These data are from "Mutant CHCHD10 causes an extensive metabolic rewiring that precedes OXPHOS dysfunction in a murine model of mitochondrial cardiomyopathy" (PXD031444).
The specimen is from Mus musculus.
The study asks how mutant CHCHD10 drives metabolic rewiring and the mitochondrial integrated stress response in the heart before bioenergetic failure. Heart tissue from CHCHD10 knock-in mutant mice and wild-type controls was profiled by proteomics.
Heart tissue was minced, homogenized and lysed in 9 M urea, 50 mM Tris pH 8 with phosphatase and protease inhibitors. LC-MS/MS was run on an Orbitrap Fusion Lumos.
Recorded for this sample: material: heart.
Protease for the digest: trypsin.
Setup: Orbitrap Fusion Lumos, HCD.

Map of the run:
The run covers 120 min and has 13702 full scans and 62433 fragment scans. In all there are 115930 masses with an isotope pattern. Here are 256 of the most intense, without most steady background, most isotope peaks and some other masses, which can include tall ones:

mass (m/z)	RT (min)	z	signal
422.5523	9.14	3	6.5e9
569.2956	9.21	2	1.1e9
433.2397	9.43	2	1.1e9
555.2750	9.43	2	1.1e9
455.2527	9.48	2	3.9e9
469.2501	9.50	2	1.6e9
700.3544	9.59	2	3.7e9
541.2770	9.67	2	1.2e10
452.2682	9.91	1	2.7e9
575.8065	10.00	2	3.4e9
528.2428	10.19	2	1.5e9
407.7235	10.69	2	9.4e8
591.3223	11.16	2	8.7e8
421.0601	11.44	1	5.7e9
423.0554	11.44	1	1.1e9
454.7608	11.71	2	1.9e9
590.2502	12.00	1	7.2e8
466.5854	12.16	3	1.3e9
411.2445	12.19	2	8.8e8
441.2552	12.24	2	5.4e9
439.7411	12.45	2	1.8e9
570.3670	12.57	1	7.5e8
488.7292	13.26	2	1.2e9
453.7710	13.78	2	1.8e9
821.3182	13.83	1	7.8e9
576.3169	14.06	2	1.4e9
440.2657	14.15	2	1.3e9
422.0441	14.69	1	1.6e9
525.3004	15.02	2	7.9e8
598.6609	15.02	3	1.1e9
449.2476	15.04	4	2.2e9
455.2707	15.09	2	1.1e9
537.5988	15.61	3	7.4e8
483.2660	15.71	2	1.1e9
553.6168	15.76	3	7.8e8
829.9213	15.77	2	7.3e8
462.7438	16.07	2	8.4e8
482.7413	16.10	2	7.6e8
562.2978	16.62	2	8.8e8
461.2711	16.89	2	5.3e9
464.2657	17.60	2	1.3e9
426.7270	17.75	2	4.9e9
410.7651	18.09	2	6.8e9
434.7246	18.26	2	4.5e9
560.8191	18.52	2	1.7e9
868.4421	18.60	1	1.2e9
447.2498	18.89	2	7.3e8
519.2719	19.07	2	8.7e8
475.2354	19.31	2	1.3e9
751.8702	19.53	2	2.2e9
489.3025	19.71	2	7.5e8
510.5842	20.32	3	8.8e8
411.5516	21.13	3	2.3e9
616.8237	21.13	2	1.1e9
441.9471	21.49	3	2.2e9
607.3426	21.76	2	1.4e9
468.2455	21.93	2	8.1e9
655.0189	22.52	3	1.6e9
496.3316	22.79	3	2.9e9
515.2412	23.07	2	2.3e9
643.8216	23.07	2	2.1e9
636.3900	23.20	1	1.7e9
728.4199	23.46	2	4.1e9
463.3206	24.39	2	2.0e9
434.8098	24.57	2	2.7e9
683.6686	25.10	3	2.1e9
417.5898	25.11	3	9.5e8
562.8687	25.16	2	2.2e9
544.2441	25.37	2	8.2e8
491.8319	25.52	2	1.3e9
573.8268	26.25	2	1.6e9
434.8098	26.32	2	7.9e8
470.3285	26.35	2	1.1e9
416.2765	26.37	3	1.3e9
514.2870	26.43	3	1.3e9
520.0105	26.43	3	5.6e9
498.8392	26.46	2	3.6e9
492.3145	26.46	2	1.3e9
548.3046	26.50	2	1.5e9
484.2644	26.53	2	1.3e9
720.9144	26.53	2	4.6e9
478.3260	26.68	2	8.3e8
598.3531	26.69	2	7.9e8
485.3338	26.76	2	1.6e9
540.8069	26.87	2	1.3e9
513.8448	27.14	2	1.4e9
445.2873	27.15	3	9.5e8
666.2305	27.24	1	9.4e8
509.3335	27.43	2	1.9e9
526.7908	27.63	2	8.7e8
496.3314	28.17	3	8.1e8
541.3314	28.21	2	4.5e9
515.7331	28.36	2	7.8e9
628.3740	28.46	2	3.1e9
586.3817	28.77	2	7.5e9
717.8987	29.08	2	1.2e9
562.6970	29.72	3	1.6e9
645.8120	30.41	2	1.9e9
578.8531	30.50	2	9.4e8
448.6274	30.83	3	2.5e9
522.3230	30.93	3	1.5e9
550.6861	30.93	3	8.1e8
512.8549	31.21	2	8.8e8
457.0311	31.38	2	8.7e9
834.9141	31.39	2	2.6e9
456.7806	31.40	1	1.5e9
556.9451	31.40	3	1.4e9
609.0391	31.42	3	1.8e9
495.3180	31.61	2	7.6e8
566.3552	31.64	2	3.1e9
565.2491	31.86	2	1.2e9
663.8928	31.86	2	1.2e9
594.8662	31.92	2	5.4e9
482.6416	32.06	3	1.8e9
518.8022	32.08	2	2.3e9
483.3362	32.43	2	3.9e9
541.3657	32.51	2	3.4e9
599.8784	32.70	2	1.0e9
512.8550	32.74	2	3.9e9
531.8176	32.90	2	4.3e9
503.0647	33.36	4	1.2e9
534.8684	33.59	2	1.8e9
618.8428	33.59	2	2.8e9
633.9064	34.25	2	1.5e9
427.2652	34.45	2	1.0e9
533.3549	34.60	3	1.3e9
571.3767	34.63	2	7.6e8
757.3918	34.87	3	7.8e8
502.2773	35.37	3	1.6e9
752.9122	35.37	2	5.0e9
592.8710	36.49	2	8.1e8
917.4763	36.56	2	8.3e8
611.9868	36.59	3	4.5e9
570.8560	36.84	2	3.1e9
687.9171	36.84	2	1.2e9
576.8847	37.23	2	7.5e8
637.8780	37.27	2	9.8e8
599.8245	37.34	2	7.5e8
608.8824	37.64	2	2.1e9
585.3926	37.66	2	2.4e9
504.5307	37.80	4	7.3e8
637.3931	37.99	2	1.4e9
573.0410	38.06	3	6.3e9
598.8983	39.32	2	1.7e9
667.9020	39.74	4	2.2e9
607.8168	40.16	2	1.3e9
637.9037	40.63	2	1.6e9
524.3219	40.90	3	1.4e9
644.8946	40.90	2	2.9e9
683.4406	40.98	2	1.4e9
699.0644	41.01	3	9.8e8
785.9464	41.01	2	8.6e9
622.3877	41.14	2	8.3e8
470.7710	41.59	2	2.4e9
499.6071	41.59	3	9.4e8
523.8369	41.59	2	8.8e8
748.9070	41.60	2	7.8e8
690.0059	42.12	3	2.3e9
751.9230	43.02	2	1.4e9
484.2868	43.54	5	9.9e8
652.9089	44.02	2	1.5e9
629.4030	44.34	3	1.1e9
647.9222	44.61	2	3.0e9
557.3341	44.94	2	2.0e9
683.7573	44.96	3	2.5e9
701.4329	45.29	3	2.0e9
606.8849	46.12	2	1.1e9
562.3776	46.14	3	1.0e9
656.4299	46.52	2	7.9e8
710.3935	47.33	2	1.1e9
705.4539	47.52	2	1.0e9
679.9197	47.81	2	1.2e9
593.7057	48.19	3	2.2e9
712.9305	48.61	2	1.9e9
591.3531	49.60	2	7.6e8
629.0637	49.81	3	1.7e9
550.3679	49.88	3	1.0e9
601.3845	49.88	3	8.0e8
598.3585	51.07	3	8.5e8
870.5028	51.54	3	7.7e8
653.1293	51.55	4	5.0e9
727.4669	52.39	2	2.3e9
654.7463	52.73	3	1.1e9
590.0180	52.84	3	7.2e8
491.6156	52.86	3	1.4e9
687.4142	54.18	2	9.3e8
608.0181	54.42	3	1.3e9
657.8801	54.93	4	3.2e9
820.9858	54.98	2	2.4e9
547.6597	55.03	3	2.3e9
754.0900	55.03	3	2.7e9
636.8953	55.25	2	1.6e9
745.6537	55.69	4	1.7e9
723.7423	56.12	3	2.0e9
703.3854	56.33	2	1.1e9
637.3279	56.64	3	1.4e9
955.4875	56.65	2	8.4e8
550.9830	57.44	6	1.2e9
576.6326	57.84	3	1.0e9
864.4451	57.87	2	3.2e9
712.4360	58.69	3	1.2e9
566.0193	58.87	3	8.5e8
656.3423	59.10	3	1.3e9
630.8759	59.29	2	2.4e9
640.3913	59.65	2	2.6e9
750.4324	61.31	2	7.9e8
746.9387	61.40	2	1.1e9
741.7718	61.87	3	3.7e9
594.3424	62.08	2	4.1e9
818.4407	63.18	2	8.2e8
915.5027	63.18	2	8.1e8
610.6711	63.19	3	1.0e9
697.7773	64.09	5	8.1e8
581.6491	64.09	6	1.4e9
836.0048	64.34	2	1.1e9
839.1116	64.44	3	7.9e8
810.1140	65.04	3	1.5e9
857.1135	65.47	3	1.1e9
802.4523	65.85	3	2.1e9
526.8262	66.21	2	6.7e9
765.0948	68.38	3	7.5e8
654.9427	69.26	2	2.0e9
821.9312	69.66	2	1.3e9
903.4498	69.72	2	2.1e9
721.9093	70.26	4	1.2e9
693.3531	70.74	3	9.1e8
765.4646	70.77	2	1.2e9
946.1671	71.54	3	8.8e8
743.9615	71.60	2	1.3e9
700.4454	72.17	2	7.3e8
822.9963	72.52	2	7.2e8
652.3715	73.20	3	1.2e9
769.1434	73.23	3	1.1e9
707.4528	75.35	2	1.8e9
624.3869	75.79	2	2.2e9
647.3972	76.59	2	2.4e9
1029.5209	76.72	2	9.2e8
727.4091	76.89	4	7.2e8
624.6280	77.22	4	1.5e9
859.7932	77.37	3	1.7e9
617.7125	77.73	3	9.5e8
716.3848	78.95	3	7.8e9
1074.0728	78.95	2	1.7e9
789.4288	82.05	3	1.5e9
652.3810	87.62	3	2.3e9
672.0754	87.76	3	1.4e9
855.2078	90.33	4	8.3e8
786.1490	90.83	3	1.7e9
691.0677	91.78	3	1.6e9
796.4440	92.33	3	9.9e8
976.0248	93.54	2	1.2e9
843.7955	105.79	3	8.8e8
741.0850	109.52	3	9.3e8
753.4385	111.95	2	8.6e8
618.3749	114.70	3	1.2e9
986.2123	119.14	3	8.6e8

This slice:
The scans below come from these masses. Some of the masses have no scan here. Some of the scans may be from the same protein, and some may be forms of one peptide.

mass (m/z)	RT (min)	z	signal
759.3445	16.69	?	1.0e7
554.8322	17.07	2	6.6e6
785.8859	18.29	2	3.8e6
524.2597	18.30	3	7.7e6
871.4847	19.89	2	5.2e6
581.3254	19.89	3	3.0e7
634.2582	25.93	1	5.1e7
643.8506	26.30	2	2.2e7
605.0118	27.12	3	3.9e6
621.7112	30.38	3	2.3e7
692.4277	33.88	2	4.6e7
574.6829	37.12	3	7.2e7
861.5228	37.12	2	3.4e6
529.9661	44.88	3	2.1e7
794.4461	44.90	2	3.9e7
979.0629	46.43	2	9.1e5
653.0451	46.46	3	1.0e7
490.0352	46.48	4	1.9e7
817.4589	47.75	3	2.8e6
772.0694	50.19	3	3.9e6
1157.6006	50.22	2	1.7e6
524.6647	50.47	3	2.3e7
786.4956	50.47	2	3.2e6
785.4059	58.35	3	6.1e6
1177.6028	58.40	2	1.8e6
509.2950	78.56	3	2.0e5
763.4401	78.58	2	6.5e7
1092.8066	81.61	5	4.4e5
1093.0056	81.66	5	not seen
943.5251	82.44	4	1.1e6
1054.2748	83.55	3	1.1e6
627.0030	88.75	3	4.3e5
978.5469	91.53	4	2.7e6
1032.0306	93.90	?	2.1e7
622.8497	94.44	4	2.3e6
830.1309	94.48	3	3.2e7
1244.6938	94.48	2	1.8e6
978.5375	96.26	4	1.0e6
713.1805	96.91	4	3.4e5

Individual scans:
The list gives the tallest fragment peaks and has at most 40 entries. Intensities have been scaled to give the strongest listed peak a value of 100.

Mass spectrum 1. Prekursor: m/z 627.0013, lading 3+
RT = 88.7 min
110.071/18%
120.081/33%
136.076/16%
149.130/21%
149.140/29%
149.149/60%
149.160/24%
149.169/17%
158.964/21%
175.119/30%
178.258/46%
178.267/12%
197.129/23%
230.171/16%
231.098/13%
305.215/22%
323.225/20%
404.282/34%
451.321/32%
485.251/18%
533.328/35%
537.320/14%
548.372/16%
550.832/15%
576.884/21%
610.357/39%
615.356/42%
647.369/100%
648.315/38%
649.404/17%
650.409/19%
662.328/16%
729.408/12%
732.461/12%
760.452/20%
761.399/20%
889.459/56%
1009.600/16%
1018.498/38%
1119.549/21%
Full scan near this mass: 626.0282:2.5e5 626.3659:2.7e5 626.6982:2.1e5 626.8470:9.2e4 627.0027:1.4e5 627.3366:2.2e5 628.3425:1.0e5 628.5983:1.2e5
Ranked matches:
* [+304.2071]-VENLTEGAIYYFR, probability 0.99
What each peak is: [(647.369, "b3"), (889.459, "y7"), (648.315, "y4"), (1018.498, "y8"), (533.328, "b2"), (404.282, "b1"), (120.081, "Imm-F"), (175.119, "y1"), (305.215, "cleaved tag"), (1119.549, "y9"), (760.452, "b4"), (761.399, "y5"), (485.251, "y3"), (136.076, "Imm-Y"), (231.098, "internal TE"), (732.461, "a4")]

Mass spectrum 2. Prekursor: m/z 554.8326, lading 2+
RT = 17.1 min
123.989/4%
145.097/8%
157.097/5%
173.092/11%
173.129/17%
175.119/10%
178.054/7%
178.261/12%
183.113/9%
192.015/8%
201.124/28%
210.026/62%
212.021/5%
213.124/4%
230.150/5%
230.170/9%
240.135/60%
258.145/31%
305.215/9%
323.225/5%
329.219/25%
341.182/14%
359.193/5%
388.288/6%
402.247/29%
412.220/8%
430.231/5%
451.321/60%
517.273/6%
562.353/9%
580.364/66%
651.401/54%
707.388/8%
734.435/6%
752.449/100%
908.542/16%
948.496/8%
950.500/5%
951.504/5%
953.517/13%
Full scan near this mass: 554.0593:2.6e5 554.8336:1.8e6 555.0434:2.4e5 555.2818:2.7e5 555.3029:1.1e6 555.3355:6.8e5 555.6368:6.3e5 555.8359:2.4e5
Ranked matches:
* VTGVTAEK[+304.2071], probability 0.99
What each peak is: [(752.449, "y4"), (580.364, "y2"), (240.135, "b3-H2O"), (451.321, "y1"), (651.401, "y3"), (258.145, "b3"), (201.124, "b2"), (173.129, "a2"), (908.542, "y6"), (173.092, "internal TA"), (183.113, "b2-H2O"), (305.215, "cleaved tag"), (562.353, "y2-H2O"), (145.097, "internal TA-CO"), (734.435, "y4-H2O"), (359.193, "internal TGVT"), (230.150, "a3"), (157.097, "internal GV")]

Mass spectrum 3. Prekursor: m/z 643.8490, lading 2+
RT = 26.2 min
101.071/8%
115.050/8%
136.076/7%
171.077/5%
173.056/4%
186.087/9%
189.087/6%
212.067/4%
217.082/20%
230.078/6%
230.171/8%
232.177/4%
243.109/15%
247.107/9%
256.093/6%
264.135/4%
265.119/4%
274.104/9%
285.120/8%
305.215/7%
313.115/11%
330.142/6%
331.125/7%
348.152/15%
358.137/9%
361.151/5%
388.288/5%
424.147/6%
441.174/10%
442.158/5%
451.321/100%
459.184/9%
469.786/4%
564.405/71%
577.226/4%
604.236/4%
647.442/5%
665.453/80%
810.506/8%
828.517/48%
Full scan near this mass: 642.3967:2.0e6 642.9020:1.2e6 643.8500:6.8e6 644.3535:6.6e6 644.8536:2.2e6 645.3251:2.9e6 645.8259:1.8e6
Ranked matches:
* TDGGQYTLK[+304.2071], probability 0.99
What each peak is: [(451.321, "y1"), (665.453, "y3"), (564.405, "y2"), (828.517, "y4"), (217.082, "b2"), (243.109, "internal GGQ"), (313.115, "b4-H2O"), (441.174, "b5-H2O"), (358.137, "internal DGGQ"), (274.104, "b3"), (459.184, "b5"), (247.107, "internal YT-H2O"), (186.087, "internal GQ"), (101.071, "Imm-Q"), (810.506, "y4-H2O"), (115.050, "internal GG"), (305.215, "cleaved tag"), (136.076, "Imm-Y"), (331.125, "b4"), (189.087, "a2"), (230.078, "internal DGG"), (256.093, "b3-H2O"), (647.442, "y3-H2O"), (442.158, "b5-NH3"), (604.236, "b6-H2O"), (265.119, "internal YT"), (173.056, "internal DG"), (469.786, "y5-H2O^2")]

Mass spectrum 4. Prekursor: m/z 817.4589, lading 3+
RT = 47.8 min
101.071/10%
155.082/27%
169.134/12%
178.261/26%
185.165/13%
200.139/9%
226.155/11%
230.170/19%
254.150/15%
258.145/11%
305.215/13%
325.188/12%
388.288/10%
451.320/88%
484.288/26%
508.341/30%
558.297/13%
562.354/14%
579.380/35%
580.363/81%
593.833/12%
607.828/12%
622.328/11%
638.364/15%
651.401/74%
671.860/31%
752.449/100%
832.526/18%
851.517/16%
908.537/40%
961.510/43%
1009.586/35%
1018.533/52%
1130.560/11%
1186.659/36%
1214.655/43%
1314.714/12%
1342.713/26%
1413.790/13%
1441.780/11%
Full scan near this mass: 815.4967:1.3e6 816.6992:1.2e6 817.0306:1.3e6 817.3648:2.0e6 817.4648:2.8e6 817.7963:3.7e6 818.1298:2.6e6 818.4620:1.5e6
Compared with scan 2, this peptide measures about 1341.70 Da heavier. The peaks in common include scan 2's y1, y2, y3, y4 and y6.
Ranked matches:
* VLDRPGPPEGPVQVTGVTAEK[+304.2071], probability 0.99
What each peak is: [(752.449, "y4"), (451.320, "y1"), (580.363, "y2"), (651.401, "y3"), (1018.533, "b10"), (961.510, "b9"), (1214.655, "b12"), (908.537, "y6"), (1186.659, "a12"), (1009.586, "y7"), (671.860, "b13^2"), (155.082, "internal PG"), (484.288, "b4"), (1342.713, "b13"), (851.517, "y5"), (254.150, "internal GPV"), (638.364, "b6"), (562.354, "y2-H2O"), (1413.790, "a14"), (185.165, "a2"), (305.215, "cleaved tag"), (558.297, "b11^2"), (1314.714, "a13"), (607.828, "b12^2"), (325.188, "internal PVQ"), (258.145, "internal VTG"), (1441.780, "b14"), (101.071, "Imm-Q")]

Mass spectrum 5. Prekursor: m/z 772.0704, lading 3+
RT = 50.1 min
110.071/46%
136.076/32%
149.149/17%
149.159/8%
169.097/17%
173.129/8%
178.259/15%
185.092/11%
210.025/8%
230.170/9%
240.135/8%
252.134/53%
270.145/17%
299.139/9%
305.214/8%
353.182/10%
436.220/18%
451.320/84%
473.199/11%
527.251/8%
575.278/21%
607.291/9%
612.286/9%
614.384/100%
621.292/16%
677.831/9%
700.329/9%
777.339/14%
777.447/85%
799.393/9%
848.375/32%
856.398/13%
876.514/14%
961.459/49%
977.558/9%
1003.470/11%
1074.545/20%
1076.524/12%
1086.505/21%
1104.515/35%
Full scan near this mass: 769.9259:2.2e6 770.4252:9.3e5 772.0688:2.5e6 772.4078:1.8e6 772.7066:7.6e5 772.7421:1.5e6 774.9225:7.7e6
Ranked matches:
* VSAENAAGVGEPSPATVYYK[+304.2071], probability 0.90
What each peak is: [(614.384, "y2"), (777.447, "y3"), (451.320, "y1"), (252.134, "internal PAT-H2O"), (136.076, "Imm-Y"), (169.097, "b2-H2O"), (270.145, "internal PAT"), (876.514, "y4"), (185.092, "internal PS"), (353.182, "internal PSPA"), (799.393, "b9"), (700.329, "b8"), (977.558, "y5"), (305.214, "cleaved tag"), (527.251, "internal TVYY"), (240.135, "b3-H2O")]

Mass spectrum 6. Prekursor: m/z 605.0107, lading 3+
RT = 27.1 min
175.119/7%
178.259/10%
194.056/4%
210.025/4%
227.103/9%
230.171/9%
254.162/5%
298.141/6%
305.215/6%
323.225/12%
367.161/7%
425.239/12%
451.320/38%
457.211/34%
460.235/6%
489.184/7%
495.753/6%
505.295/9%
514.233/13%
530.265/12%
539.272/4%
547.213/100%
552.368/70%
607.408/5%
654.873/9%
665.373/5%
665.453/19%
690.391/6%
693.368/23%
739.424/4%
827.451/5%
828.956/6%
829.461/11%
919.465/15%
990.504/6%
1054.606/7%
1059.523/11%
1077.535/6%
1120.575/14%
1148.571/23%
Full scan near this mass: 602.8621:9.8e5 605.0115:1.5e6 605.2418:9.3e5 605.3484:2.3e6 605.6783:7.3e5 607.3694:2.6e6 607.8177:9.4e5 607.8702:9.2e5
Ranked matches:
* RPGPPSTPEASAITK[+304.2071], probability 0.99
What each peak is: [(552.368, "y2"), (451.320, "y1"), (693.368, "b7"), (1148.571, "b12"), (665.453, "y3"), (919.465, "b9"), (1120.575, "a12"), (530.265, "b11-H2O^2"), (829.461, "y14^2 isotope"), (1059.523, "b11-H2O"), (654.873, "y10^2"), (505.295, "b5"), (227.103, "internal PE"), (828.956, "y14^2"), (305.215, "cleaved tag"), (495.753, "b10^2"), (990.504, "b10"), (1077.535, "b11"), (460.235, "b9^2"), (298.141, "internal PEA"), (254.162, "b2"), (665.373, "a7"), (539.272, "b11^2")]

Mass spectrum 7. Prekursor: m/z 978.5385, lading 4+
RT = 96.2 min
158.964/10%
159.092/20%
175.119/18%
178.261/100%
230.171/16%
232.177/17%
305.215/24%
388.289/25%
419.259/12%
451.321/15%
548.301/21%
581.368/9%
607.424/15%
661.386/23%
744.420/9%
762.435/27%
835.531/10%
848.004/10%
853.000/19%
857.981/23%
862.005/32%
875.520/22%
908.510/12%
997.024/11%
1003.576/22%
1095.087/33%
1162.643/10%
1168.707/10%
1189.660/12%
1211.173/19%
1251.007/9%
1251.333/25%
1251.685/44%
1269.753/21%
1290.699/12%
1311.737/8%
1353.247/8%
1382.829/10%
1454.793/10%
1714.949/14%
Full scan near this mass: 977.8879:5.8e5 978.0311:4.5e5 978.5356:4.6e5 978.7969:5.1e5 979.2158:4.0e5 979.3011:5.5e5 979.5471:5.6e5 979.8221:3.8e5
Ranked matches:
* [+304.2071]-NEITLQWTK[+304.2071]PVYDGGSMITGYIVEK[+304.2071]R, probability 0.90
What each peak is: [(1095.087, "y17^2"), (862.005, "b9^2"), (762.435, "b4"), (305.215, "cleaved tag"), (661.386, "b3"), (857.981, "y13^2"), (875.520, "b5"), (1003.576, "b6"), (1269.753, "y8"), (548.301, "b2"), (159.092, "Imm-W"), (853.000, "b9-H2O^2"), (175.119, "y1"), (607.424, "y2"), (1714.949, "y13"), (419.259, "b1"), (1290.699, "b8"), (1189.660, "b7"), (997.024, "y15^2"), (835.531, "y4"), (1168.707, "y7"), (1382.829, "y9"), (1454.793, "y20^2"), (744.420, "b4-H2O"), (1353.247, "y19-NH3^2")]

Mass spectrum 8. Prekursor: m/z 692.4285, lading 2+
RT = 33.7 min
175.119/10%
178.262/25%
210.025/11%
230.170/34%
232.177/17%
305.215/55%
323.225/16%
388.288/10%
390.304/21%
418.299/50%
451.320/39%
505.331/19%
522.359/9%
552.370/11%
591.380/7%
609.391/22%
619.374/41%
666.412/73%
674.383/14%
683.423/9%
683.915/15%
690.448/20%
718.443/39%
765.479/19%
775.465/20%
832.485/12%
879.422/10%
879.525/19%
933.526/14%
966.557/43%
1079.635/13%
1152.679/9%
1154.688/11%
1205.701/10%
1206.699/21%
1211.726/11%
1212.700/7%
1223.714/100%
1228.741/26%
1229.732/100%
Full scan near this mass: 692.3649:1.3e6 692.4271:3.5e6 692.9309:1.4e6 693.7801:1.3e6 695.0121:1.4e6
Ranked matches:
* [+304.2071]-LSNVGGTK[+304.2071], probability 0.99
What each peak is: [(666.412, "y4"), (305.215, "cleaved tag"), (418.299, "b1"), (966.557, "y7"), (619.374, "b3"), (451.320, "y1"), (718.443, "b4"), (609.391, "y3"), (390.304, "a1"), (690.448, "a4"), (775.465, "b5"), (879.525, "y6"), (505.331, "b2"), (765.479, "y5"), (683.915, "precursor-NH3^2"), (933.526, "b7"), (832.485, "b6"), (552.370, "y2"), (683.423, "precursor-H2O^2"), (591.380, "a3")]

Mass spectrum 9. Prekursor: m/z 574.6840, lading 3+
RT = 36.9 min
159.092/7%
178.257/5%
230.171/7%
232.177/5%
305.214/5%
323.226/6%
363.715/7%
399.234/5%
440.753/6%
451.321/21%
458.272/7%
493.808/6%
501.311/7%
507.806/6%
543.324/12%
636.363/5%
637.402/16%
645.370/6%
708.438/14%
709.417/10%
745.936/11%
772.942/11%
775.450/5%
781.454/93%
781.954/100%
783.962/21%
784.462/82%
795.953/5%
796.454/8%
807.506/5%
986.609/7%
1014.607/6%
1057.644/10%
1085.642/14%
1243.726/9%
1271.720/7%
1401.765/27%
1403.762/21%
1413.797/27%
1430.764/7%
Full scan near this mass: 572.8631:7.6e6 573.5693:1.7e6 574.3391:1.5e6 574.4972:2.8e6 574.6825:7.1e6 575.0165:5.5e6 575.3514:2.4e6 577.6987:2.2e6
Ranked matches:
* [+304.2071]-GRPQATVAWK[+304.2071], probability 0.90
What each peak is: [(451.321, "y1"), (637.402, "y2"), (708.438, "y3"), (1085.642, "b8"), (543.324, "b8^2"), (1057.644, "a8"), (1243.726, "a9"), (363.715, "b4-NH3^2"), (1271.720, "b9"), (501.311, "b2-NH3"), (159.092, "Imm-W"), (986.609, "a7"), (458.272, "b6^2"), (507.806, "b7^2"), (1014.607, "b7"), (807.506, "y4"), (399.234, "b5-NH3^2"), (305.214, "cleaved tag"), (636.363, "b9^2")]

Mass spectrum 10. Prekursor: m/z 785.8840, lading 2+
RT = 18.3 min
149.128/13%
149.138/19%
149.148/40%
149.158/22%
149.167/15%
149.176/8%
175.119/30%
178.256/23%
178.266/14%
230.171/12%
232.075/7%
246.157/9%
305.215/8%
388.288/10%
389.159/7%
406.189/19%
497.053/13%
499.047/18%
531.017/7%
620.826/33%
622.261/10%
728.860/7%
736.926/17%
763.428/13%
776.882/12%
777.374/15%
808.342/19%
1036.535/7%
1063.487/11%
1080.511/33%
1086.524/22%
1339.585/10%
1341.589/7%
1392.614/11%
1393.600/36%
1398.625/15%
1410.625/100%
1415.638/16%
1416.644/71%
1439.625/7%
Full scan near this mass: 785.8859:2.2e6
Ranked matches:
* NTDK[+304.2071]WSEC[+57.0215]AR, probability 0.99
What each peak is: [(620.826, "y7^2"), (175.119, "y1"), (808.342, "y6"), (406.189, "y3"), (777.374, "precursor-NH3^2"), (763.428, "b4"), (776.882, "precursor-H2O^2"), (622.261, "y5"), (246.157, "y2"), (305.215, "cleaved tag"), (1036.535, "b6"), (389.159, "y3-NH3"), (728.860, "y9^2")]

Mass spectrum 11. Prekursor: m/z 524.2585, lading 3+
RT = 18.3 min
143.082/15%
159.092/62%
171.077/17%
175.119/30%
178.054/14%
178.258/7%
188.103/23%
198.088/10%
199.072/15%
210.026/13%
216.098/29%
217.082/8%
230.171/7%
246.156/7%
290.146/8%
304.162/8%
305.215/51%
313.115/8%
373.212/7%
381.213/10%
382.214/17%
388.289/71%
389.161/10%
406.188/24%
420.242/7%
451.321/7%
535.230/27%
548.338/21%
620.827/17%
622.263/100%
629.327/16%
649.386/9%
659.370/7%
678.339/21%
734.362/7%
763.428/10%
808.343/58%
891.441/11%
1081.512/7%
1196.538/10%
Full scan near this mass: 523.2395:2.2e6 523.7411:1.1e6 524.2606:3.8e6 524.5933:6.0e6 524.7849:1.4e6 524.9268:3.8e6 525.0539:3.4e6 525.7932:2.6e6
Same neutral mass as scan 10, in a different charge state and at about the same time. The peaks in common include scan 10's b4, y1, y2, y3, y5, y6 and y7^2.
Ranked matches:
* NTDK[+304.2071]WSEC[+57.0215]AR, probability 0.99
What each peak is: [(622.263, "y5"), (159.092, "Imm-W"), (808.343, "y6"), (305.215, "cleaved tag"), (175.119, "y1"), (216.098, "b2"), (535.230, "y4"), (406.188, "y3"), (188.103, "a2"), (548.338, "internal DK[+304.2071]"), (678.339, "y8^2"), (620.827, "y7^2"), (382.214, "b4^2"), (199.072, "b2-NH3"), (763.428, "b4"), (198.088, "b2-H2O"), (389.161, "y3-NH3"), (649.386, "internal TDK[+304.2071]"), (313.115, "b3-H2O"), (217.082, "internal TD"), (246.156, "y2"), (373.212, "b4-H2O^2")]

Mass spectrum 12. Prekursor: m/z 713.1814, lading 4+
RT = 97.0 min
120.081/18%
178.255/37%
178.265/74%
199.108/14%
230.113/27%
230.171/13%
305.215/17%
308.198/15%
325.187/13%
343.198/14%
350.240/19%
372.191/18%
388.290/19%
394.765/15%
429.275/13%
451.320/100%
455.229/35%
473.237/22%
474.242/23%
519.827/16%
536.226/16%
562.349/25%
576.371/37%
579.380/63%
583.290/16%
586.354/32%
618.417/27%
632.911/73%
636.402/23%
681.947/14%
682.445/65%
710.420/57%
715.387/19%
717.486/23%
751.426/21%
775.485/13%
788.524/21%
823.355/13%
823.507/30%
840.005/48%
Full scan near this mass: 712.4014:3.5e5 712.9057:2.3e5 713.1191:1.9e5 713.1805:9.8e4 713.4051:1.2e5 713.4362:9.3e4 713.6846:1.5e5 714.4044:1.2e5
Ranked matches:
* [+304.2071]-K[+304.2071]DSVLLVWEPPIIDGGAK[+304.2071], probability 0.99
What each peak is: [(451.320, "y1"), (632.911, "b6^2"), (682.445, "b7^2"), (579.380, "y3"), (840.005, "b9^2"), (576.371, "b5^2"), (586.354, "y9^2"), (562.349, "y3-NH3"), (636.402, "y4"), (751.426, "y5"), (305.215, "cleaved tag"), (519.827, "b4^2"), (308.198, "internal PPI"), (775.485, "b8^2")]

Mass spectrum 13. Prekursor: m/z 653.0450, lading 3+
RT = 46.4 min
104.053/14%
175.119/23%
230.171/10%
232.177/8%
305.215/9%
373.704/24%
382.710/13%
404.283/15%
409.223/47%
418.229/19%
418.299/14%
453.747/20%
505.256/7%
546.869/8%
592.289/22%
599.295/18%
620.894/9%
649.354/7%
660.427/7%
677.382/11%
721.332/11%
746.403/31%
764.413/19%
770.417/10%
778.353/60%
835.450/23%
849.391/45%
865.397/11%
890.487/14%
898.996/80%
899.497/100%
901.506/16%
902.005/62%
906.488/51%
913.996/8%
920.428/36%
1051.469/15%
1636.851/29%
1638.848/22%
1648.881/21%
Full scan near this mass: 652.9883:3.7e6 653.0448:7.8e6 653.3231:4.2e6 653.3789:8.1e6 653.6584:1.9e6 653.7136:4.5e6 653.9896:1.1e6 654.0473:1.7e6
Ranked matches:
* [+304.2071]-LLEK[+304.2071]HEYNFR, probability 0.90
What each peak is: [(175.119, "y1"), (599.295, "y4"), (418.299, "b1"), (865.397, "y6"), (770.417, "y9^2"), (305.215, "cleaved tag"), (546.869, "b4^2"), (660.427, "b3"), (649.354, "y7^2")]

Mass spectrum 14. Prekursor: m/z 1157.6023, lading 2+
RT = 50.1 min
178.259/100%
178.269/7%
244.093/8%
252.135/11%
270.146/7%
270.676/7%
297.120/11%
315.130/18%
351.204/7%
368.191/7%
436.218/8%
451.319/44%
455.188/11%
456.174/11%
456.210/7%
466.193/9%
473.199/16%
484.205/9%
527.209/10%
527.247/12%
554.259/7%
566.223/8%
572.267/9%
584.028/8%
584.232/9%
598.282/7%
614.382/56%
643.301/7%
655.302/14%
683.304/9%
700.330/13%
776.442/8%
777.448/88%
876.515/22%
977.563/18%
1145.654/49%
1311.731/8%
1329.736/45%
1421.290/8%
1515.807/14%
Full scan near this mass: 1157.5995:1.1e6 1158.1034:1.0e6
Same neutral mass as scan 5, in a different charge state and at about the same time. The peaks in common include scan 5's b8, y1, y2, y3, y4 and y5.
Ranked matches:
* VSAENAAGVGEPSPATVYYK[+304.2071], probability 0.99
What each peak is: [(777.448, "y3"), (614.382, "y2"), (1145.654, "y7"), (1329.736, "y9"), (451.319, "y1"), (876.515, "y4"), (315.130, "internal AEN"), (977.563, "y5"), (1515.807, "y11"), (700.330, "b8"), (527.247, "internal TVYY"), (297.120, "internal AEN-H2O"), (252.135, "internal PAT-H2O"), (484.205, "b5-NH3"), (683.304, "b8-NH3"), (572.267, "b6"), (244.093, "internal EN"), (1311.731, "y9-H2O"), (643.301, "b7"), (554.259, "b6-H2O"), (270.146, "internal PAT")]

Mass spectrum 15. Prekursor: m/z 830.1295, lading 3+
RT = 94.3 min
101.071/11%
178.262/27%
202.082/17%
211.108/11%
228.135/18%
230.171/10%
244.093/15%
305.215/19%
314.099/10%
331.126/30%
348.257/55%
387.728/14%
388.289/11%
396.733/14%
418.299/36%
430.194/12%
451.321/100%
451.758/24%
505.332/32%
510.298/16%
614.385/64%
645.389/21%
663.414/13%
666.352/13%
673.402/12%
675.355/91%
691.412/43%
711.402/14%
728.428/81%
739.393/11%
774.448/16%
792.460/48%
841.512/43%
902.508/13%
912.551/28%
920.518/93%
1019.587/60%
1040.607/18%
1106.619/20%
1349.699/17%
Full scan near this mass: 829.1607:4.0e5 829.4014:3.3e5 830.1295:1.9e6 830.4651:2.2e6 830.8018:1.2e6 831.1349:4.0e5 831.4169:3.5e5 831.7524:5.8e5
Ranked matches:
* [+304.2071]-LSWTQVSNEVQALNYK[+304.2071], probability 0.99
What each peak is: [(451.321, "y1"), (920.518, "b5"), (728.428, "y3"), (614.385, "y2"), (1019.587, "b6"), (792.460, "b4"), (691.412, "b3"), (841.512, "y4"), (418.299, "b1"), (505.332, "b2"), (331.126, "internal SNE"), (912.551, "y5"), (1106.619, "b7"), (305.215, "cleaved tag"), (1040.607, "y6"), (228.135, "internal QV"), (1349.699, "b9"), (202.082, "internal SN"), (774.448, "b4-H2O"), (244.093, "internal NE"), (711.402, "y3-NH3"), (663.414, "a3"), (902.508, "b5-H2O"), (673.402, "b3-H2O"), (430.194, "internal VSNE"), (101.071, "Imm-Q")]

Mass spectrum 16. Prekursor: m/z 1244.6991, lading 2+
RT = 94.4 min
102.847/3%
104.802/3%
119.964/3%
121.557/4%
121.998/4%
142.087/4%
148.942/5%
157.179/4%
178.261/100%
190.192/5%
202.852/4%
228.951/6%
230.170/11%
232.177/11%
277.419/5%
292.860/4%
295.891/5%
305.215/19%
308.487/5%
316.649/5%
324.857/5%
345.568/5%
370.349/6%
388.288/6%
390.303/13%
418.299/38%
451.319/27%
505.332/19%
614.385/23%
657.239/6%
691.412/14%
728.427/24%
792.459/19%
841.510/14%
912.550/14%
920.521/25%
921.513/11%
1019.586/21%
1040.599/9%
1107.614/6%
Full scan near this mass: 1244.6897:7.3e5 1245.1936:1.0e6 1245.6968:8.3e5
The same neutral mass as scan 15, at another charge and at about the same time. Recurring here: scan 15's b5, b6, y1, y2, y3, y4, y5 and y6.
Ranked matches:
* [+304.2071]-LSWTQVSNEVQALNYK[+304.2071], probability 0.90
What each peak is: [(418.299, "b1"), (451.319, "y1"), (920.521, "b5"), (728.427, "y3"), (614.385, "y2"), (1019.586, "b6"), (305.215, "cleaved tag"), (505.332, "b2"), (792.459, "b4"), (841.510, "y4"), (691.412, "b3"), (912.550, "y5"), (390.303, "a1"), (1040.599, "y6")]

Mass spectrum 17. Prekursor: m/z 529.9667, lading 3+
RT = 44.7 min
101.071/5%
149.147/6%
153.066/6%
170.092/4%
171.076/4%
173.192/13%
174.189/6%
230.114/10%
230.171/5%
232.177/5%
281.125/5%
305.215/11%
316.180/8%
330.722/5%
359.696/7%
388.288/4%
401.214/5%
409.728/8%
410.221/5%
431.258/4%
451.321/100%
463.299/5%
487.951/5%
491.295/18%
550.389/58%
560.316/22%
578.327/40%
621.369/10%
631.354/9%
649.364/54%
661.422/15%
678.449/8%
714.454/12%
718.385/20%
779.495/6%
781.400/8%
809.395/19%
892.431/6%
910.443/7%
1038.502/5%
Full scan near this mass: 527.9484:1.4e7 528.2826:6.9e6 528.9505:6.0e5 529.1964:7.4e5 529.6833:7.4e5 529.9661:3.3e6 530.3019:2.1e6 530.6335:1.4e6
Ranked matches:
* [+304.2071]-WSAC[+57.0215]TQVK[+304.2071], probability 0.99
What each peak is: [(451.321, "y1"), (550.389, "y2"), (649.364, "b3"), (578.327, "b2"), (560.316, "b2-H2O"), (809.395, "b4"), (491.295, "b1"), (661.422, "y3-NH3"), (305.215, "cleaved tag"), (230.114, "internal TQ"), (621.369, "a3"), (631.354, "b3-H2O"), (678.449, "y3"), (781.400, "a4"), (910.443, "b5"), (779.495, "y4"), (892.431, "b5-H2O"), (1038.502, "b6"), (463.299, "a1"), (101.071, "Imm-Q")]

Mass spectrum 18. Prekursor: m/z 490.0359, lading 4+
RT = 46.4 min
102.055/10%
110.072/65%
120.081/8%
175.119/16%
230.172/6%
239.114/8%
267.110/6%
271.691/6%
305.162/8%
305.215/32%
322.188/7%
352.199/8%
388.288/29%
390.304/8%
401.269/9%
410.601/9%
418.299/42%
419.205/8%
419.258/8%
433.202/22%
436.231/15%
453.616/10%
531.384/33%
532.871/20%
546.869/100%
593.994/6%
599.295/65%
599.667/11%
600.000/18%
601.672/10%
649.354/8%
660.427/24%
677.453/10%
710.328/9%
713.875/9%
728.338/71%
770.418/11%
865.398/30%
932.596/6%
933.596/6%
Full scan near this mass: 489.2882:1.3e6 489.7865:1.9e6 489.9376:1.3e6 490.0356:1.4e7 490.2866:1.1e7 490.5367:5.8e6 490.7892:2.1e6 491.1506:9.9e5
Same neutral mass as scan 13, in a different charge state and at about the same time. Recurring here: scan 13's b1, b3, b4^2, y1, y4, y6, y7^2 and y9^2.
Ranked matches:
* [+304.2071]-LLEK[+304.2071]HEYNFR, probability 0.99
What each peak is: [(546.869, "b4^2"), (728.338, "y5"), (599.295, "y4"), (110.072, "Imm-H"), (418.299, "b1"), (531.384, "b2"), (305.215, "cleaved tag"), (865.398, "y6"), (660.427, "b3"), (433.202, "y6^2"), (175.119, "y1"), (436.231, "y3"), (770.418, "y9^2"), (102.055, "Imm-E"), (453.616, "b6^3"), (410.601, "b5^3"), (713.875, "y8^2"), (710.328, "y5-H2O"), (120.081, "Imm-F"), (649.354, "y7^2"), (390.304, "a1"), (239.114, "internal HE-CO"), (419.205, "y3-NH3"), (305.162, "y2-NH3"), (322.188, "y2"), (267.110, "internal HE")]

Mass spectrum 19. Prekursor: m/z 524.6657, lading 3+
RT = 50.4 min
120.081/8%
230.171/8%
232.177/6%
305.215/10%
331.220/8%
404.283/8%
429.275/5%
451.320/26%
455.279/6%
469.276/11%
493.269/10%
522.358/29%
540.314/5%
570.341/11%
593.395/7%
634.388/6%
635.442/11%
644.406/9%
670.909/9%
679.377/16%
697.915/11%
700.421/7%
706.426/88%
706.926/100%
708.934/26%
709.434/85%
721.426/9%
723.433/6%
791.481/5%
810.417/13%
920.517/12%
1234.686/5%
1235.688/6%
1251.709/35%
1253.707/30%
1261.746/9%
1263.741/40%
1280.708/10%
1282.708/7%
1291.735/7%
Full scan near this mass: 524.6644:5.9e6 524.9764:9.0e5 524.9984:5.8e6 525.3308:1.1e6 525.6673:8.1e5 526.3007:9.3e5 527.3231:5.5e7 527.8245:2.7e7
Ranked matches:
* [+304.2071]-VTRFEIAK[+304.2071], probability 0.99
What each peak is: [(522.358, "y2"), (451.320, "y1"), (920.517, "b5-NH3"), (635.442, "y3"), (469.276, "b5^2"), (305.215, "cleaved tag"), (644.406, "b3-NH3"), (120.081, "Imm-F"), (404.283, "b1"), (331.220, "b3^2"), (791.481, "b4-NH3")]

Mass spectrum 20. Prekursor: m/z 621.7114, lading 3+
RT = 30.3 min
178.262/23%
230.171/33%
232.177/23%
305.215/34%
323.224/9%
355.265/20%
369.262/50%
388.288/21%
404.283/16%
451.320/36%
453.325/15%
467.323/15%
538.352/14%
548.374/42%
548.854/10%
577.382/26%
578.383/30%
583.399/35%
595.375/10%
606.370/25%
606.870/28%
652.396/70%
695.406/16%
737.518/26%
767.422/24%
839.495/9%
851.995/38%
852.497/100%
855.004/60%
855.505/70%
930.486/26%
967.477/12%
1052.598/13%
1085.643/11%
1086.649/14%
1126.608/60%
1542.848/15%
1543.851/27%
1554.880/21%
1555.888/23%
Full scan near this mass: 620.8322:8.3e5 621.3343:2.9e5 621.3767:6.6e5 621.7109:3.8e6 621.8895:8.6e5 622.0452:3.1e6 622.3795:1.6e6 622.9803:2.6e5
Ranked matches:
* [+304.2071]-K[+304.2071]PVYDGGSK[+304.2071], probability 0.99
What each peak is: [(652.396, "y4"), (1126.608, "y8"), (369.262, "b1^2"), (451.320, "y1"), (305.215, "cleaved tag"), (606.870, "b5^2 isotope"), (930.486, "y6"), (737.518, "b1"), (606.370, "b5^2"), (767.422, "y5"), (467.323, "b3^2"), (538.352, "y2"), (548.854, "b4^2"), (595.375, "y3")]

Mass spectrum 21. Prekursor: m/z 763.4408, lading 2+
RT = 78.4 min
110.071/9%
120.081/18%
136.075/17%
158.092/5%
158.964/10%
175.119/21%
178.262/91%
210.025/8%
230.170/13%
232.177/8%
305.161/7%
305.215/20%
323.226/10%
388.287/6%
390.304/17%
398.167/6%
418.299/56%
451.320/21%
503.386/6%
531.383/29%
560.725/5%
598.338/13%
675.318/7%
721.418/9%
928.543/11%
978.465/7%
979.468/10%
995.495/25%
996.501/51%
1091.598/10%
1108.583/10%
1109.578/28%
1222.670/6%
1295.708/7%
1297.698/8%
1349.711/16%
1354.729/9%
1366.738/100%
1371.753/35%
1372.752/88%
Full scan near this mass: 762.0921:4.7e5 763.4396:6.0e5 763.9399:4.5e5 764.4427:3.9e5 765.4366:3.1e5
Ranked matches:
* [+304.2071]-LLPGNEYIFR, probability 0.99
What each peak is: [(418.299, "b1"), (531.383, "b2"), (995.495, "y8"), (175.119, "y1"), (305.215, "cleaved tag"), (120.081, "Imm-F"), (390.304, "a1"), (136.075, "Imm-Y"), (598.338, "y4"), (928.543, "b6"), (1108.583, "y9"), (1091.598, "b7"), (978.465, "y8-NH3"), (305.161, "y2-NH3"), (398.167, "internal PGNE"), (503.386, "a2"), (158.092, "y1-NH3")]

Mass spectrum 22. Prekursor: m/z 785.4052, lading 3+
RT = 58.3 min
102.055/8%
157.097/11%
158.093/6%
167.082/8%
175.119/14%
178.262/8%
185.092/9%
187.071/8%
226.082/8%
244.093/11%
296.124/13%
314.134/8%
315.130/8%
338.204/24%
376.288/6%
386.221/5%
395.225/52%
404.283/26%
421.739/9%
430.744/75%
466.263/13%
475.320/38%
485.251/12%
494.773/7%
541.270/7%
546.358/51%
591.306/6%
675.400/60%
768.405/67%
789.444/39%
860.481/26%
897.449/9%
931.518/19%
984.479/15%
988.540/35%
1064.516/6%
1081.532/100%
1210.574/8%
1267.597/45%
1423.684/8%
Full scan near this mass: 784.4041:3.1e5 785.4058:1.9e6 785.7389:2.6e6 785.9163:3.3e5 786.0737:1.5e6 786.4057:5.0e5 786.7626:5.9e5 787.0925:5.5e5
Ranked matches:
* [+304.2071]-VAAENAAGVGEPSEPSVFYR, probability 0.99
What each peak is: [(1081.532, "y9"), (768.405, "y6"), (675.400, "b4"), (546.358, "b3"), (1267.597, "y11"), (789.444, "b5"), (475.320, "b2"), (988.540, "b8"), (404.283, "b1"), (860.481, "b6"), (931.518, "b7"), (984.479, "y8"), (175.119, "y1"), (296.124, "internal EPS-H2O"), (485.251, "y3"), (157.097, "internal GV"), (244.093, "internal EN"), (185.092, "internal PS"), (897.449, "y7"), (167.082, "internal PS-H2O"), (187.071, "internal GE"), (226.082, "internal EN-H2O"), (1423.684, "y13"), (315.130, "internal AEN"), (314.134, "internal EPS"), (1210.574, "y10"), (102.055, "Imm-E"), (541.270, "y9^2"), (376.288, "a1"), (158.093, "y1-NH3"), (1064.516, "y9-NH3")]

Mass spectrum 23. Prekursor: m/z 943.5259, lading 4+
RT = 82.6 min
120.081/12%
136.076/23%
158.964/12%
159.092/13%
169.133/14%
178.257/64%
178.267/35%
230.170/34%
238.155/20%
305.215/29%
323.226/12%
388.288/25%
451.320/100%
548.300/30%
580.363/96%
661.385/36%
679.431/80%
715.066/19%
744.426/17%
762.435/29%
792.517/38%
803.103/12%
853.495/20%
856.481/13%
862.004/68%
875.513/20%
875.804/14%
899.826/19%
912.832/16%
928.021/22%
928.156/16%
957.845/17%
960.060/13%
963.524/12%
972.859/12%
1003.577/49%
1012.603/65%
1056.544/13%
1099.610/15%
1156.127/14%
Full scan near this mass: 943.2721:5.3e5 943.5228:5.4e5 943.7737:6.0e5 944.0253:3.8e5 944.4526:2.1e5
Relative to scan 7, this peptide measures about 140.05 Da lighter. Recurring here: that scan's b2, b3, b4, b5, b6 and b9^2.
Ranked matches:
* [+304.2071]-NEITLQWTK[+304.2071]PVYDGGSM[+15.9949]ITGYIVEK[+304.2071], probability 0.90
What each peak is: [(451.320, "y1"), (580.363, "y2"), (679.431, "y3"), (862.004, "b9^2"), (1012.603, "y6"), (1003.577, "b6"), (792.517, "y4"), (661.385, "b3"), (548.300, "b2"), (762.435, "b4"), (305.215, "cleaved tag"), (136.076, "Imm-Y"), (853.495, "b9-NH3^2"), (875.513, "b5"), (744.426, "b4-H2O"), (1156.127, "b15^2"), (159.092, "Imm-W"), (960.060, "b11^2")]

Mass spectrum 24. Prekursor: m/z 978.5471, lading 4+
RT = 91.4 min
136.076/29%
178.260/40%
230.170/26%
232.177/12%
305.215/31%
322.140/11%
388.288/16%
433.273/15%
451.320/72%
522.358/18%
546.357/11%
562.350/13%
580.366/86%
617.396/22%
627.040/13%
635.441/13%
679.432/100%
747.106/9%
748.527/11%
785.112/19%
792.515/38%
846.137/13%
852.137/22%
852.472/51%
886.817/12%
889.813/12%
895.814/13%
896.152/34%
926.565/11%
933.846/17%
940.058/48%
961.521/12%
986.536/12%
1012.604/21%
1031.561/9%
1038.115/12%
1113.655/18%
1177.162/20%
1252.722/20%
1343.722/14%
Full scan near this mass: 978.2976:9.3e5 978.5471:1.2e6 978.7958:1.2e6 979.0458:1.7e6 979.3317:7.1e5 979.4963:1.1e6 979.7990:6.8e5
Compared with scan 23, this peptide measures about 140.08 Da heavier. The peaks in common include scan 23's y1, y2, y3, y4 and y6.
Ranked matches:
* [+304.2071]-RNEITLQWTK[+304.2071]PVYDGGSMITGYIVEK[+304.2071], probability 0.90
What each peak is: [(679.432, "y3"), (580.366, "y2"), (451.320, "y1"), (852.472, "b17^3 isotope"), (940.058, "b10^2"), (792.515, "y4"), (896.152, "b18^3 isotope"), (305.215, "cleaved tag"), (136.076, "Imm-Y"), (852.137, "b17^3"), (1012.604, "y6"), (1177.162, "b14^2"), (785.112, "b14^3"), (1113.655, "y7"), (895.814, "b18^3"), (562.350, "y2-H2O"), (627.040, "b10^3"), (1038.115, "b12^2"), (322.140, "internal TGY")]

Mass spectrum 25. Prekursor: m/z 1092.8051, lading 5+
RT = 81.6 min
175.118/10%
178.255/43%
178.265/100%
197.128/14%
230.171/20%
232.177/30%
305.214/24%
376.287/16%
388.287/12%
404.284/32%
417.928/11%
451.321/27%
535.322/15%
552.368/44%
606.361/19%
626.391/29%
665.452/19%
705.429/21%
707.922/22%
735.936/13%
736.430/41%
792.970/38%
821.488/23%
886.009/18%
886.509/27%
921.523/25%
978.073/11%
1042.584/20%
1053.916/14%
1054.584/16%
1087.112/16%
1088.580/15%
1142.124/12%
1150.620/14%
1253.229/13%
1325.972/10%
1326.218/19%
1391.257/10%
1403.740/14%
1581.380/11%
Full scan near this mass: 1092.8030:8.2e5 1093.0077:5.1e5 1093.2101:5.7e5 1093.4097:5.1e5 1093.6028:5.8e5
Ranked matches:
* [+304.2071]-VMAVNK[+304.2071]YGIGEALESEPVIAC[+57.0215]NPYK[+304.2071]RPGPPSTPEASAITK[+304.2071] at M+1, probability 0.70
* [+304.2071]-VMAVNK[+304.2071]YGIGEALESEPVIAC[+57.0215]N[+0.9840]PYK[+304.2071]RPGPPSTPEASAITK[+304.2071], probability 0.20
The extra dalton could be deamidation or an isotope peak.
What each peak is for the leading candidate: [(552.368, "y2"), (736.430, "b8^2"), (792.970, "b9^2"), (404.284, "b1"), (626.391, "b6^2"), (451.321, "y1"), (886.509, "b11^2 isotope"), (921.523, "b12^2"), (305.214, "cleaved tag"), (821.488, "b10^2"), (707.922, "b7^2"), (705.429, "b4"), (1042.584, "b14^2"), (665.452, "y3"), (606.361, "b3"), (886.009, "b11^2"), (376.287, "a1"), (535.322, "b2"), (197.128, "internal PV"), (1150.620, "b16^2"), (1053.916, "y24^3"), (1253.229, "y18^2"), (1142.124, "b16-NH3^2"), (978.073, "b13^2")]

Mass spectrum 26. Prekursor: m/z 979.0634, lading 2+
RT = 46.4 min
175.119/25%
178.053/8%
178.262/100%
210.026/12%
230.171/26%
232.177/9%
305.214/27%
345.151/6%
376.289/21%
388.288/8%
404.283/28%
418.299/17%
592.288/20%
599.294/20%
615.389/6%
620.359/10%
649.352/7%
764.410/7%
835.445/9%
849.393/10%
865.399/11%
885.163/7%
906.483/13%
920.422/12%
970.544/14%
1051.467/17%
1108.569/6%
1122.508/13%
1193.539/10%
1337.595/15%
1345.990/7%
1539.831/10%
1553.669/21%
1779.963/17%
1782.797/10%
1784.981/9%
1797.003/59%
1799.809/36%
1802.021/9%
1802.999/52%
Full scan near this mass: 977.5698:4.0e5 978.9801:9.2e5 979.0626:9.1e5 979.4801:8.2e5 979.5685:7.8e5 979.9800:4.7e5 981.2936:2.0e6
Same neutral mass as scan 13, at another charge and at about the same time. Shared peaks include that scan's b1, y1, y4, y6 and y7^2.
Ranked matches:
* [+304.2071]-LLEK[+304.2071]HEYNFR, probability 0.99
What each peak is: [(305.214, "cleaved tag"), (175.119, "y1"), (599.294, "y4"), (418.299, "b1"), (970.544, "precursor-NH3^2"), (865.399, "y6"), (1539.831, "y9"), (649.352, "y7^2")]

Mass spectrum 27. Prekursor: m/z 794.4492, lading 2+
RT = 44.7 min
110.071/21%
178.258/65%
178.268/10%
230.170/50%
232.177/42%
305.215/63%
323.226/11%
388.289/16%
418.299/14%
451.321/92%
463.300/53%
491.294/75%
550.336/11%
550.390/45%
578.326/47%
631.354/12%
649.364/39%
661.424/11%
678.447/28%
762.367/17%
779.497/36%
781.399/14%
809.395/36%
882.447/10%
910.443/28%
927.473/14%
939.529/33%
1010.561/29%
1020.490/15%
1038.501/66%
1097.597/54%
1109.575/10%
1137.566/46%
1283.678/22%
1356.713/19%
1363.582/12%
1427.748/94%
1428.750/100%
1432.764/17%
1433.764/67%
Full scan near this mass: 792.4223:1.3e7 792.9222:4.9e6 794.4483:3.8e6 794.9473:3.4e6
Same neutral mass as scan 17, at another charge and at about the same time. The peaks in common include scan 17's b3, b4, b5, b6, y1, y2, y3 and y4.
Ranked matches:
* [+304.2071]-WSAC[+57.0215]TQVK[+304.2071], probability 0.99
What each peak is: [(451.321, "y1"), (491.294, "b1"), (1038.501, "b6"), (305.215, "cleaved tag"), (1097.597, "y7"), (463.300, "a1"), (578.326, "b2"), (1137.566, "b7"), (550.390, "y2"), (649.364, "b3"), (779.497, "y4"), (809.395, "b4"), (939.529, "y5"), (1010.561, "y6"), (678.447, "y3"), (910.443, "b5"), (1020.490, "b6-H2O"), (781.399, "a4"), (631.354, "b3-H2O"), (661.424, "y3-NH3"), (550.336, "a2"), (882.447, "a5"), (1109.575, "a7")]

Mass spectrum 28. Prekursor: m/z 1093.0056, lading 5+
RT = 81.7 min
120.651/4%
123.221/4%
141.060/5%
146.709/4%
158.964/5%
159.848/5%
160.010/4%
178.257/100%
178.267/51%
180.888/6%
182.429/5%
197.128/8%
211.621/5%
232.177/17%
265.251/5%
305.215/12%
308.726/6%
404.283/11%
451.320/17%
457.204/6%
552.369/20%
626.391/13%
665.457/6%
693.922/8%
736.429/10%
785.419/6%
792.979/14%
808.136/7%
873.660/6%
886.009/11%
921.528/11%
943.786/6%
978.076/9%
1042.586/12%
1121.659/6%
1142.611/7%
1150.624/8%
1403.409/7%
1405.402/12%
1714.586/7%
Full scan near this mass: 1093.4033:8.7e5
Ranked matches:
* [+304.2071]-VMAVNK[+304.2071]YGIGEALESEPVIAC[+57.0215]NPYK[+304.2071]RPGPPSTPEASAITK[+304.2071] at M+2, probability 0.75
* [+304.2071]-VMAVNK[+304.2071]YGIGEALESEPVIAC[+57.0215]N[+0.9840]PYK[+304.2071]RPGPPSTPEASAITK[+304.2071] at M+1, probability 0.10
The extra dalton could be deamidation or an isotope peak.
What each peak is for the leading candidate: [(552.369, "y2"), (451.320, "y1"), (792.979, "b9^2"), (626.391, "b6^2"), (305.215, "cleaved tag"), (1042.586, "b14^2"), (404.283, "b1"), (886.009, "b11^2"), (921.528, "b12^2"), (736.429, "b8^2"), (978.076, "b13^2"), (1150.624, "b16^2"), (1403.409, "y34^3"), (665.457, "y3")]

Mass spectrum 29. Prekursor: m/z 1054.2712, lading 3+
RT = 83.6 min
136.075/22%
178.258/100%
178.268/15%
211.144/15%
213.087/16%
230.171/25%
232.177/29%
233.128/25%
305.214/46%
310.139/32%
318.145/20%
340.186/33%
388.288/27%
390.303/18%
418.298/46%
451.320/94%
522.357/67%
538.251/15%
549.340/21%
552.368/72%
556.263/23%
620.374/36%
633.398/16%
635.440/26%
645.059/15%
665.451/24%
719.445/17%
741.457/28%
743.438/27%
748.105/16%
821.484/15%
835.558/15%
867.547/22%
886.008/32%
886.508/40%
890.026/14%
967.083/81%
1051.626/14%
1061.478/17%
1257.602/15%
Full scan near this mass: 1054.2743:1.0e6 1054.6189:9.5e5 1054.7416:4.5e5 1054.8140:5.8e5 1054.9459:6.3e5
Ranked matches:
* [+304.2071]-IMAVNK[+304.2071]YGVGEPLESESLIAK[+304.2071], probability 0.90
What each peak is: [(451.320, "y1"), (522.357, "y2"), (305.214, "cleaved tag"), (418.298, "b1"), (886.508, "b11^2 isotope"), (620.374, "b3"), (340.186, "internal EPL"), (886.008, "b11^2"), (743.438, "b8^2"), (635.440, "y3"), (556.263, "internal PLESE"), (136.075, "Imm-Y"), (549.340, "b2"), (390.303, "a1"), (719.445, "b4"), (633.398, "b6^2"), (835.558, "y5"), (821.484, "b10^2"), (1051.626, "y7")]

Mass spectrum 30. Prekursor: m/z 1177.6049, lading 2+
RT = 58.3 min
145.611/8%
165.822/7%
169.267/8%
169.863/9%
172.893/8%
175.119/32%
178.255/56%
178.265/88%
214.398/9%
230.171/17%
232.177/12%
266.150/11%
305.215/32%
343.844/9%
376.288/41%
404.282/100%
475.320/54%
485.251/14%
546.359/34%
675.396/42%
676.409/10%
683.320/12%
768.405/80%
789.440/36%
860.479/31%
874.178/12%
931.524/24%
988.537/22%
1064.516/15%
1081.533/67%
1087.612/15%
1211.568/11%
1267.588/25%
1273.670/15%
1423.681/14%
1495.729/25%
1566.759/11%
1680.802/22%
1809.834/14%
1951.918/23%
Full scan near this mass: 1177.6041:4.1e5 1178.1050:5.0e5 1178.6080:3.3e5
The same neutral mass as scan 22, at another charge and at about the same time. The peaks in common include scan 22's b7, b8, y1, y3, y6, y9, y11 and y13.
Ranked matches:
* [+304.2071]-VAAENAAGVGEPSEPSVFYR, probability 0.99
What each peak is: [(404.282, "b1"), (768.405, "y6"), (1081.533, "y9"), (475.320, "b2"), (675.396, "b4"), (376.288, "a1"), (789.440, "b5"), (546.359, "b3"), (305.215, "cleaved tag"), (175.119, "y1"), (860.479, "b6"), (1267.588, "y11"), (931.524, "b7"), (988.537, "b8"), (1064.516, "y9-NH3"), (1087.612, "b9"), (1273.670, "b11"), (485.251, "y3"), (1423.681, "y13")]

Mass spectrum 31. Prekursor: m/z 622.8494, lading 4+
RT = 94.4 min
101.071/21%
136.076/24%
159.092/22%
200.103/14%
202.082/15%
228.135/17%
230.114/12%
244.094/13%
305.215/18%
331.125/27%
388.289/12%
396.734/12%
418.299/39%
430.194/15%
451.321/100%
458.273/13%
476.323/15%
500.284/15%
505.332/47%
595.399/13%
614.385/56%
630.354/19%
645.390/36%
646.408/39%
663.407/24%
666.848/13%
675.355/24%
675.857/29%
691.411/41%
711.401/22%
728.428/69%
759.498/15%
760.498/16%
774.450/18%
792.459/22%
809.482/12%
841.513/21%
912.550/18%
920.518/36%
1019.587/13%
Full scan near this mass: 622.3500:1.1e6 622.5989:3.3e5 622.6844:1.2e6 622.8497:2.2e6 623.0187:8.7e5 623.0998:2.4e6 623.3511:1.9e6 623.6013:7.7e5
Same neutral mass as scan 15, in a different charge state and at about the same time. The peaks in common include scan 15's b4, b5, b6, y1, y2, y3, y4 and y5.
Ranked matches:
* [+304.2071]-LSWTQVSNEVQALNYK[+304.2071], probability 0.99
What each peak is: [(451.321, "y1"), (728.428, "y3"), (614.385, "y2"), (505.332, "b2"), (691.411, "b3"), (418.299, "b1"), (920.518, "b5"), (331.125, "internal SNE"), (136.076, "Imm-Y"), (159.092, "Imm-W"), (711.401, "y3-NH3"), (792.459, "b4"), (101.071, "Imm-Q"), (841.513, "y4"), (912.550, "y5"), (305.215, "cleaved tag"), (774.450, "b4-H2O"), (228.135, "internal QV"), (430.194, "internal VSNE"), (202.082, "internal SN"), (200.103, "internal QA"), (244.094, "internal NE"), (1019.587, "b6"), (230.114, "internal TQ")]

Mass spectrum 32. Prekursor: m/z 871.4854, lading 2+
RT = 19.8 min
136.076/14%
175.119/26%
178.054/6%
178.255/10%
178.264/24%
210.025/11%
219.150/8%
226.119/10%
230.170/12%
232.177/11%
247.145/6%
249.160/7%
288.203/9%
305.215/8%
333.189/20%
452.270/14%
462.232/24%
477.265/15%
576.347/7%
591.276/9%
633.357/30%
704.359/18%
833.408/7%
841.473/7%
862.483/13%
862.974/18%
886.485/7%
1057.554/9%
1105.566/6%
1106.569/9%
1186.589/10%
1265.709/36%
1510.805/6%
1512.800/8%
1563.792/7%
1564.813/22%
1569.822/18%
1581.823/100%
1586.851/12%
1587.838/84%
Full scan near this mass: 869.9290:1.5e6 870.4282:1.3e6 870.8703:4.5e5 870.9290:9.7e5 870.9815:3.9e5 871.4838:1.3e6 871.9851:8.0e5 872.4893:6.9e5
Ranked matches:
* [+304.2071]-GDK[+304.2071]EIEESAR, probability 0.99
What each peak is: [(1265.709, "y8"), (633.357, "y8^2"), (175.119, "y1"), (462.232, "y4"), (333.189, "y3"), (862.974, "precursor-NH3^2"), (704.359, "y6"), (477.265, "b2"), (862.483, "precursor-H2O^2"), (591.276, "y5"), (305.215, "cleaved tag"), (576.347, "b5^2"), (833.408, "y7")]

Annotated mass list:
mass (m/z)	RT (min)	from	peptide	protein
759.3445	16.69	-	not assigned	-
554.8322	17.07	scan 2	VTGVTAEK[+304.2071]	Ttn
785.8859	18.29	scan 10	NTDK[+304.2071]WSEC[+57.0215]AR	Ttn
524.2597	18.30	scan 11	NTDK[+304.2071]WSEC[+57.0215]AR	Ttn
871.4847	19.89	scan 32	[+304.2071]-GDK[+304.2071]EIEESAR	Ttn
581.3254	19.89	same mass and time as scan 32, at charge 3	[+304.2071]-GDK[+304.2071]EIEESAR	Ttn
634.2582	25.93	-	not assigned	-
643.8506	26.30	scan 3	TDGGQYTLK[+304.2071]	Ttn
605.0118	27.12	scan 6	RPGPPSTPEASAITK[+304.2071]	Ttn
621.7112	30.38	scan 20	[+304.2071]-K[+304.2071]PVYDGGSK[+304.2071]	Ttn
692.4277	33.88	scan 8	[+304.2071]-LSNVGGTK[+304.2071]	Ttn
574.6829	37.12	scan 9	[+304.2071]-GRPQATVAWK[+304.2071]	Ttn
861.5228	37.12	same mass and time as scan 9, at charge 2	[+304.2071]-GRPQATVAWK[+304.2071]	Ttn
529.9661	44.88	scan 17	[+304.2071]-WSAC[+57.0215]TQVK[+304.2071]	Ttn
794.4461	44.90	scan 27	[+304.2071]-WSAC[+57.0215]TQVK[+304.2071]	Ttn
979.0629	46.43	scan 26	[+304.2071]-LLEK[+304.2071]HEYNFR	Ttn
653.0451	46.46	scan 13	[+304.2071]-LLEK[+304.2071]HEYNFR	Ttn
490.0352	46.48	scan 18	[+304.2071]-LLEK[+304.2071]HEYNFR	Ttn
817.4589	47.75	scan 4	VLDRPGPPEGPVQVTGVTAEK[+304.2071]	Ttn
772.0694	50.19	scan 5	VSAENAAGVGEPSPATVYYK[+304.2071]	Ttn
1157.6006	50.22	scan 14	VSAENAAGVGEPSPATVYYK[+304.2071]	Ttn
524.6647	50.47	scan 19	[+304.2071]-VTRFEIAK[+304.2071]	Ttn
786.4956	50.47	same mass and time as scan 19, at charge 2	[+304.2071]-VTRFEIAK[+304.2071]	Ttn
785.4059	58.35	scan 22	[+304.2071]-VAAENAAGVGEPSEPSVFYR	Ttn
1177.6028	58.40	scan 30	[+304.2071]-VAAENAAGVGEPSEPSVFYR	Ttn
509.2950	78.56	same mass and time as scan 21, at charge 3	[+304.2071]-LLPGNEYIFR	Ttn
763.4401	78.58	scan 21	[+304.2071]-LLPGNEYIFR	Ttn
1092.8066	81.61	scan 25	[+304.2071]-VMAVNK[+304.2071]YGIGEALESEPVIAC[+57.0215]NPYK[+304.2071]RPGPPSTPEASAITK[+304.2071] at M+1 (uncertain)	Ttn
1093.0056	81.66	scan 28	[+304.2071]-VMAVNK[+304.2071]YGIGEALESEPVIAC[+57.0215]NPYK[+304.2071]RPGPPSTPEASAITK[+304.2071] at M+2 (uncertain)	Ttn
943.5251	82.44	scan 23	[+304.2071]-NEITLQWTK[+304.2071]PVYDGGSM[+15.9949]ITGYIVEK[+304.2071]	Ttn
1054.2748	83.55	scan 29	[+304.2071]-IMAVNK[+304.2071]YGVGEPLESESLIAK[+304.2071]	Ttn
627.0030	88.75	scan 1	[+304.2071]-VENLTEGAIYYFR	Ttn
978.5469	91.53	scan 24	[+304.2071]-RNEITLQWTK[+304.2071]PVYDGGSMITGYIVEK[+304.2071]	Ttn
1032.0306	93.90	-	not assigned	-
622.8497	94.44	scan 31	[+304.2071]-LSWTQVSNEVQALNYK[+304.2071]	Ttn
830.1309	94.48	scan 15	[+304.2071]-LSWTQVSNEVQALNYK[+304.2071]	Ttn
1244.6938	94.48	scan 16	[+304.2071]-LSWTQVSNEVQALNYK[+304.2071]	Ttn
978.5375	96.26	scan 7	[+304.2071]-NEITLQWTK[+304.2071]PVYDGGSMITGYIVEK[+304.2071]R	Ttn
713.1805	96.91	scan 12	[+304.2071]-K[+304.2071]DSVLLVWEPPIIDGGAK[+304.2071]	Ttn

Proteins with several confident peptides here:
- Scans 1, 2, 3, 4, 5, 6, 7, 8, 9, 10, 11, 12, 13, 14, 15, 16, 17, 18, 19, 20, 21, 22, 23, 24, 25, 26, 27, 28, 29, 30, 31 and 32: 23 peptides of Titin (Ttn, A2ASS6). These scans cover residues 24500-24520, 24692-24701, 24962-24971, 25323-25349, 25451-25460, 25504-25524, 25682-25701, 25766-25773, 25918-25935, 25965-25977, 26414-26422, 26563-26579, 26636-26651, 26655-26704, 26765-26784, 27131-27138 and 27209-27218 of its 35213 residues.